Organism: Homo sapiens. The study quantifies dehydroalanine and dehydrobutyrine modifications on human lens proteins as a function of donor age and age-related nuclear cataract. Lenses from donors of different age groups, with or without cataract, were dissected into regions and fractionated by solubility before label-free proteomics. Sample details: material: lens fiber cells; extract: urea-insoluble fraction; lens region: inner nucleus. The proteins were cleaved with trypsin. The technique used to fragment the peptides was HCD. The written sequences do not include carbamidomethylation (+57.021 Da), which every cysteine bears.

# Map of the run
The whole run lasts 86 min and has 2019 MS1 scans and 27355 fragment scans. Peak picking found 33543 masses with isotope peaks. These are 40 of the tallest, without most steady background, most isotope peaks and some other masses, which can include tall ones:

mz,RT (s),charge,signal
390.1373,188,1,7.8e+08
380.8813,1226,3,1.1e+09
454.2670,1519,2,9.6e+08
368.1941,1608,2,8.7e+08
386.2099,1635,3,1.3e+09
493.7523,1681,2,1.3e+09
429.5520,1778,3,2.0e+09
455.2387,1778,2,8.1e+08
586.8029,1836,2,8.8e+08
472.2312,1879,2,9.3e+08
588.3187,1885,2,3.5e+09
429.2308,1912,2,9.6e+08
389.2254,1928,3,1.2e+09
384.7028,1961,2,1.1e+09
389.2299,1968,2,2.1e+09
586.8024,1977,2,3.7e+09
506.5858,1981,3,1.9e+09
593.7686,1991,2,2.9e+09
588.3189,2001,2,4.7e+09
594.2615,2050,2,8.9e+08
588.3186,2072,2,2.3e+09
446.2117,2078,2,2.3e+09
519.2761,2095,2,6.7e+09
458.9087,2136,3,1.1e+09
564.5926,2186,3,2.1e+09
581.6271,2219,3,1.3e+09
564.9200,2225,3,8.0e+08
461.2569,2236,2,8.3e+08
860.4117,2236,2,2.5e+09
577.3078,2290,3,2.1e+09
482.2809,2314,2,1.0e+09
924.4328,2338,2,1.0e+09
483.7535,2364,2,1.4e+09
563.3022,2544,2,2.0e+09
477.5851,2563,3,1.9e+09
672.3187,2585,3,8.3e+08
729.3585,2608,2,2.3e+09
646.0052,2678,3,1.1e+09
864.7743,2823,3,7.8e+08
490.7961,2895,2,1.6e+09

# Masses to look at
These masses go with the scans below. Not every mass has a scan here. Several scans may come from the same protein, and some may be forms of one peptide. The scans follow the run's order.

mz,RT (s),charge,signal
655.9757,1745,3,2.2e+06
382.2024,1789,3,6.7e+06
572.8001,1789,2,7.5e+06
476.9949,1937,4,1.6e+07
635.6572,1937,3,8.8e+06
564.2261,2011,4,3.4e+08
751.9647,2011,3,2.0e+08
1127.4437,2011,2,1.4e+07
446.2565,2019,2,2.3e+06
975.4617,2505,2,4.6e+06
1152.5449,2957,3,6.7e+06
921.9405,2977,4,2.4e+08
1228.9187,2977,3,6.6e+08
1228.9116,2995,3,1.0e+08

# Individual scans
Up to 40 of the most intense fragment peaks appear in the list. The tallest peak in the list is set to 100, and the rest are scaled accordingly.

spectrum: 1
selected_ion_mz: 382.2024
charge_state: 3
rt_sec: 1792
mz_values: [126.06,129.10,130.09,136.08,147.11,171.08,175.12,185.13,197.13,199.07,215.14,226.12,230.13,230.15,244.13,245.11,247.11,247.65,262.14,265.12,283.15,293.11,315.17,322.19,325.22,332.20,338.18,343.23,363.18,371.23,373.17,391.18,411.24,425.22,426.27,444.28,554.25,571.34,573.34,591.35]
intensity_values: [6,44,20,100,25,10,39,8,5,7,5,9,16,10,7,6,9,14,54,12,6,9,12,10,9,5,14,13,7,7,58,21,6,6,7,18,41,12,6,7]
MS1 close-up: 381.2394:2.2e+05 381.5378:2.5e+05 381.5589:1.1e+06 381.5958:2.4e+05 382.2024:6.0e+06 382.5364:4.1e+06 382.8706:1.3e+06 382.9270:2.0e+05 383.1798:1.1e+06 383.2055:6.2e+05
Peak identities: 147.11: y1 +K | 262.14: y2 +D | 391.18: y3 +E | 554.25: y4 +Y | 230.15: b2 +TK | 343.23: b3 +I | 444.28: b4 +T | 591.35: b5 +F | 129.10: y1-H2O | 130.09: y1-NH3 | 244.13: y2-H2O | 245.11: y2-NH3 | 373.17: y3-H2O | 325.22: b3-H2O | 426.27: b4-H2O | 573.34: b5-H2O | 197.13: internal IT-H2O | 215.14: internal IT | 265.12: internal YE-CO | 293.11: internal YE | 136.08: immonium Y
Interpretation: TKITFYEDK (99%)

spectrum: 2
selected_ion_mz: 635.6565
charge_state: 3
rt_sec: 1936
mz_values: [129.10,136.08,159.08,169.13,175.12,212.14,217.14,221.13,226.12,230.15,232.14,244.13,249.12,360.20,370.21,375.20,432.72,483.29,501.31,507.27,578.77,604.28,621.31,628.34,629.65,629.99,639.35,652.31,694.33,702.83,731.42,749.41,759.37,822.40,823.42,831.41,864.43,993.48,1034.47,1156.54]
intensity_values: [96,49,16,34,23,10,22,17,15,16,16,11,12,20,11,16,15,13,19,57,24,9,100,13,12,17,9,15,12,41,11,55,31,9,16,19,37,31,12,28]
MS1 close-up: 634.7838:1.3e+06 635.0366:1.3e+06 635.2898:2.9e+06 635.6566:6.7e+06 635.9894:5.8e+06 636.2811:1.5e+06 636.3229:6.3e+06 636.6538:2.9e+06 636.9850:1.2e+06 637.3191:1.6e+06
Peak identities: 175.12: y1 +R | 232.14: y2 +G | 360.20: y3 +Q | 507.27: y4 +F | 621.31: y5 +N | 375.20: y6++ +K | 864.43: y7 +D | 432.72: y7++ | 993.48: y8 +E | 652.31: y10++ +FY | 702.83: y11++ +T | 759.37: y12++ +I | 823.42: y13++ +K | 159.08: b2 +TG | 501.31: b5 +TKI | 749.41: b7 +TF | 1156.54: b10 +YED | 604.28: y5-NH3 | 694.33: y11-NH3++ | 370.21: b4-H2O | 483.29: b5-H2O | 731.42: b7-H2O | 629.65: parent-H2O+++ | 629.99: parent-NH3+++ | 212.14: internal TK-H2O | 221.13: internal TF-CO | 230.15: internal TK | 244.13: internal DK | 249.12: internal TF | 136.08: immonium Y
Interpretation: TGTKITFYEDKNFQGR (99%)

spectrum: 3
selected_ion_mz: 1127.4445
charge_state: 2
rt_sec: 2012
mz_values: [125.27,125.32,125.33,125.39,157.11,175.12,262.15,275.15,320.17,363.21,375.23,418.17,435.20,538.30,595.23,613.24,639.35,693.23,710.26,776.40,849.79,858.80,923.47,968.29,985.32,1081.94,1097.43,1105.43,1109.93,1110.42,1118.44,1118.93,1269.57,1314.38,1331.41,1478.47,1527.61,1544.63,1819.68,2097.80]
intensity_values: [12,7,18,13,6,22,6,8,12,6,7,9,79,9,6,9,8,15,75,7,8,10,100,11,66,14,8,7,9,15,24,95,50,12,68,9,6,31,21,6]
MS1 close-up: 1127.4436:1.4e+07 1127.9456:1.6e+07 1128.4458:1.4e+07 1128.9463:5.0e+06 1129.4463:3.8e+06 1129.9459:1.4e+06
Peak identities: 175.12: y1 +R | 262.15: y2 +S | 375.23: y3 +L | 538.30: y4 +Y | 639.35: y5 +T | 776.40: y6 +H | 923.47: y7 +F | 1269.57: y10 +CAD | 1544.63: y12 +CD | 1819.68: y14 +CD | 320.17: b2 +RY | 435.20: b3 +D | 595.23: b4 +C | 710.26: b5 +D | 985.32: b7 +CD | 1331.41: b10 +CAD | 1478.47: b11 +F | 858.80: b13++ +HT | 157.11: y1-H2O | 1527.61: y12-NH3 | 418.17: b3-NH3 | 693.23: b5-NH3 | 968.29: b7-NH3 | 1314.38: b10-NH3 | 849.79: b13-H2O++ | 1118.44: parent-H2O++ | 1118.93: parent-NH3++
Interpretation: RYDCDCDCADFHTYLSR (99%)

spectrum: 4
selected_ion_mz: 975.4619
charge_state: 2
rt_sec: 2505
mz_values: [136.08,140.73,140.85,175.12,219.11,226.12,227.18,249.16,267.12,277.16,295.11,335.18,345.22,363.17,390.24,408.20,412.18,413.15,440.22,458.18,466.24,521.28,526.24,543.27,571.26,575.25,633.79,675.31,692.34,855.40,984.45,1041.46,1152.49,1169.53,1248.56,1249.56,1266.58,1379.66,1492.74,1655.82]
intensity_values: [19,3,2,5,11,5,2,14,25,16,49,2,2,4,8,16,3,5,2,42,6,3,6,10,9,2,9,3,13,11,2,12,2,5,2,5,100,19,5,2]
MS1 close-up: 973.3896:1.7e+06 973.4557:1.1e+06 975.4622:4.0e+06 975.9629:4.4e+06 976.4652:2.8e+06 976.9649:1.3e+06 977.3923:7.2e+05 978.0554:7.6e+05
Peak identities: 175.12: y1 +R | 466.24: y3 +YQ | 692.34: y5 +PE | 855.40: y6 +Y | 984.45: y7 +E | 1041.46: y8 +G | 1169.53: y9 +Q | 1266.58: y10 +P | 633.79: y10++ | 1379.66: y11 +L | 1492.74: y12 +I | 1655.82: y13 +Y | 295.11: b2 +YM | 458.18: b3 +Y | 571.26: b4 +I | 675.31: y5-NH3 | 1152.49: y9-NH3 | 1248.56: y10-H2O | 1249.56: y10-NH3 | 267.12: a2 | 543.27: a4 | 226.12: internal PQ | 227.18: internal IL | 249.16: internal YI-CO | 277.16: internal YI | 390.24: internal YIL | 408.20: internal MYI | 412.18: internal PQGE | 521.28: internal MYIL | 575.25: internal PQGEY | 136.08: immonium Y
Interpretation: YMYILPQGEYPEYQR (99%)

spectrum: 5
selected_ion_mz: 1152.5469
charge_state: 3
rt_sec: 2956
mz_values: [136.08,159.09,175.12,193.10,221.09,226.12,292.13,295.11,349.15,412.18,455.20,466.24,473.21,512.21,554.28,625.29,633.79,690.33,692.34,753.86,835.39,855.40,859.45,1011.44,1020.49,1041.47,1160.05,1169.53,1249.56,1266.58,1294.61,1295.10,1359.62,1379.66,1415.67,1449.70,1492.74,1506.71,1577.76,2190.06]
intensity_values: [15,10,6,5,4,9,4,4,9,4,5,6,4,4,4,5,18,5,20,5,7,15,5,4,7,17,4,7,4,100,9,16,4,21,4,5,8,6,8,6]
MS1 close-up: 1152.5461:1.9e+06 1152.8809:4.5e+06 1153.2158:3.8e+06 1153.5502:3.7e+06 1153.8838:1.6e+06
Against scan 4, the neutral mass is about 1505.71 Da heavier. The peaks in common include scan 4's y5, y6, y8, y9, y10, y10++, y11 and y12.
Peak identities: 175.12: y1 +R | 466.24: y3 +YQ | 692.34: y5 +PE | 855.40: y6 +Y | 1041.47: y8 +GE | 1169.53: y9 +Q | 1266.58: y10 +P | 633.79: y10++ | 1379.66: y11 +L | 690.33: y11++ | 1492.74: y12 +I | 473.21: b5 | 1020.49: b9 | 1449.70: b13 | 1506.71: b14 +G | 753.86: b14++ | 835.39: b15++ +Y | 2190.06: b19 | 1249.56: y10-NH3 | 455.20: b5-H2O | 554.28: b6-H2O | 193.10: internal GY-CO | 221.09: internal GY | 226.12: internal PQ | 292.13: internal YQ | 295.11: internal YM | 412.18: internal PQGE | 136.08: immonium Y | 159.09: immonium W
Interpretation: GGTWAVYERPNFAGYMYILPQGEYPEYQR (99%)

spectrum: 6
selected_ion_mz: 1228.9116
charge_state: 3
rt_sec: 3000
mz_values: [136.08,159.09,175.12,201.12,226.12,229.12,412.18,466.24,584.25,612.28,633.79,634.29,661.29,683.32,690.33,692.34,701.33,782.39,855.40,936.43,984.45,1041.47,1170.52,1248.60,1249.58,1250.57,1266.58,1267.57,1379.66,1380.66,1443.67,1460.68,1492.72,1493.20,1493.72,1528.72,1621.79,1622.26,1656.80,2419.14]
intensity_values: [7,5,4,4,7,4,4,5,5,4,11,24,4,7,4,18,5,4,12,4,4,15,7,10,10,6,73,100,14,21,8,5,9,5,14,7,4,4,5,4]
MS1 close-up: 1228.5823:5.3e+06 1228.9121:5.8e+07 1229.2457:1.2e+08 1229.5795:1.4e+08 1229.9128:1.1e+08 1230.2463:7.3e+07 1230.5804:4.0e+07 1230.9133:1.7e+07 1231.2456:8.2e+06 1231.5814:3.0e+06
Relative to scan 5, this peptide measures about 229.09 Da heavier. The peaks in common include scan 5's y3, y5, y6, y8, y10, y10++, y11 and y11++. Moved by the same mass: that scan's b19 to 2419.14 (b21 here).
Peak identities: 175.12: y1 +R | 466.24: y3 +YQ | 692.34: y5 +PE | 855.40: y6 +Y | 984.45: y7 +E | 1041.47: y8 +G | 1266.58: y10 +PQ | 633.79: y10++ | 1379.66: y11 +L | 690.33: y11++ | 229.12: b2 +VE | 701.33: b7 | 1248.60: b11 | 1460.68: b13 +PN(+0.98) | 2419.14: b21 | 612.28: b6-H2O | 683.32: b7-H2O | 1443.67: b13-NH3 | 201.12: a2 | 226.12: internal PQ | 412.18: internal PQGE | 136.08: immonium Y | 159.09: immonium W | 1267.57: y10 iso1 | 1380.66: y11 iso1
Interpretation: VEGGTWAVYERPN(+0.98)FAGYMYILPQGEYPEYQR (55%); else VEGGTWAVYERPNFAGYMYILPQ(+0.98)GEYPEYQR (15%)
The doubt is over which residue is modified.

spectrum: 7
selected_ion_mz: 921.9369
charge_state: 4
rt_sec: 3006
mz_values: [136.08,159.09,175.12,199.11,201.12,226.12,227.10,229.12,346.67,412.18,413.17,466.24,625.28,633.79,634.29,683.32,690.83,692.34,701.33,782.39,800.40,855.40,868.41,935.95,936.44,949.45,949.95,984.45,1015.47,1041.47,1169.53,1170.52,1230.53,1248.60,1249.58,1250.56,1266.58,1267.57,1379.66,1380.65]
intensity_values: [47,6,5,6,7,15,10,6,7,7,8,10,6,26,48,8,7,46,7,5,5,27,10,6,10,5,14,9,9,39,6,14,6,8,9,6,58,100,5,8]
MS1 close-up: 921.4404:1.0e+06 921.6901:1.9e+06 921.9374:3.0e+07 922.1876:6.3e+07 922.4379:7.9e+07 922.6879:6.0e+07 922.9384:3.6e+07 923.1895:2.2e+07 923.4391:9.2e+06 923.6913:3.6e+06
Relative to scan 5, the neutral mass is about 229.10 Da heavier. Shared peaks include that scan's y3, y5, y6, y8, y9, y10, y10++ and y11. Moved by the same mass, divided by the ion's charge: scan 5's b14++ to 868.41 (b16++ here), b15++ to 949.95 (b17++ here).
Peak identities: 175.12: y1 +R | 466.24: y3 +YQ | 692.34: y5 +PE | 346.67: y5++ | 855.40: y6 +Y | 984.45: y7 +E | 1041.47: y8 +G | 1169.53: y9 +Q | 1266.58: y10 +P | 633.79: y10++ | 1379.66: y11 +L | 229.12: b2 +VE | 701.33: b7 | 800.40: b8 +V | 1248.60: b11 +YER | 868.41: b16++ | 949.95: b17++ +Y | 1015.47: b18++ +M | 625.28: y10-NH3++ | 683.32: b7-H2O | 782.39: b8-H2O | 201.12: a2 | 199.11: internal PE-CO | 226.12: internal PQ | 227.10: internal PE | 412.18: internal PQGE | 136.08: immonium Y | 159.09: immonium W | 1380.65: y11 iso1
Interpretation: VEGGTWAVYERPN(+0.98)FAGYMYILPQGEYPEYQR (80%)

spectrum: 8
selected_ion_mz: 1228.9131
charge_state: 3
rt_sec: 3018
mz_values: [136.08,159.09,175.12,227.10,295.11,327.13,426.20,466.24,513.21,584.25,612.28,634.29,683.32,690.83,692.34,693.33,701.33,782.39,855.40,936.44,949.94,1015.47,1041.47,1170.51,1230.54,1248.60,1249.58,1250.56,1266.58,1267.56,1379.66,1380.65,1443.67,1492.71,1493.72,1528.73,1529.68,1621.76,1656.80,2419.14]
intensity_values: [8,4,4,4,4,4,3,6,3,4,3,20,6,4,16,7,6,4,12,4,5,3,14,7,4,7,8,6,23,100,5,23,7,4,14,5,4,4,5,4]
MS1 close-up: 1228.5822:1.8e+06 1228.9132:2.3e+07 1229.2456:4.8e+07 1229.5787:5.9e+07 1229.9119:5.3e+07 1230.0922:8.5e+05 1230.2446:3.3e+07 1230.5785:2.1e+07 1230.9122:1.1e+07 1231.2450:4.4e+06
Relative to scan 5, this peptide measures about 229.10 Da heavier. Recurring here: scan 5's y1, y3, y5, y6 and y8.
Peak identities: 175.12: y1 +R | 466.24: y3 +YQ | 692.34: y5 +PE | 855.40: y6 +Y | 1041.47: y8 +GE | 1170.51: y9 +Q(+0.98) | 1267.56: y10 +P | 634.29: y10++ | 1380.65: y11 +L | 690.83: y11++ | 1493.72: y12 +I | 1656.80: y13 +Y | 1492.71: y24++ | 701.33: b7 | 1248.60: b11 | 426.20: b5-H2O | 612.28: b6-H2O | 683.32: b7-H2O | 782.39: b8-H2O | 227.10: internal PQ(+0.98) | 295.11: internal YM | 136.08: immonium Y | 159.09: immonium W
Interpretation: VEGGTWAVYERPNFAGYMYILPQ(+0.98)GEYPEYQR (90%)

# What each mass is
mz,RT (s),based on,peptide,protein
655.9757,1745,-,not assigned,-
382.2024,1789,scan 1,TKITFYEDK,CRYGS
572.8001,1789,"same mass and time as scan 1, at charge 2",TKITFYEDK,CRYGS
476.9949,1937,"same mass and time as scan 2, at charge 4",TGTKITFYEDKNFQGR,CRYGS
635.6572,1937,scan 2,TGTKITFYEDKNFQGR,CRYGS
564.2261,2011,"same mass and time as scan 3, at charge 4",RYDCDCDCADFHTYLSR,CRYGS
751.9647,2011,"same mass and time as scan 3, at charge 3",RYDCDCDCADFHTYLSR,CRYGS
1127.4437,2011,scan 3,RYDCDCDCADFHTYLSR,CRYGS
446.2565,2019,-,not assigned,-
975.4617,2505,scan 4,YMYILPQGEYPEYQR,CRYGS
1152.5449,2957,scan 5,GGTWAVYERPNFAGYMYILPQGEYPEYQR,CRYGS
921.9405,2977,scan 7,VEGGTWAVYERPN(+0.98)FAGYMYILPQGEYPEYQR (uncertain),"CRYGS, if the peptide is right"
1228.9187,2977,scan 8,VEGGTWAVYERPNFAGYMYILPQ(+0.98)GEYPEYQR,CRYGS
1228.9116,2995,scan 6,VEGGTWAVYERPN(+0.98)FAGYMYILPQGEYPEYQR (uncertain),"CRYGS, if the peptide is right"

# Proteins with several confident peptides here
- Scans 1, 2, 3, 4, 5 and 8: 6 peptides of Gamma-crystallin S (CRYGS, P22914). These scans cover residues 4-36 and 42-72 of its 178 residues. Scans 6 and 7 may belong here too.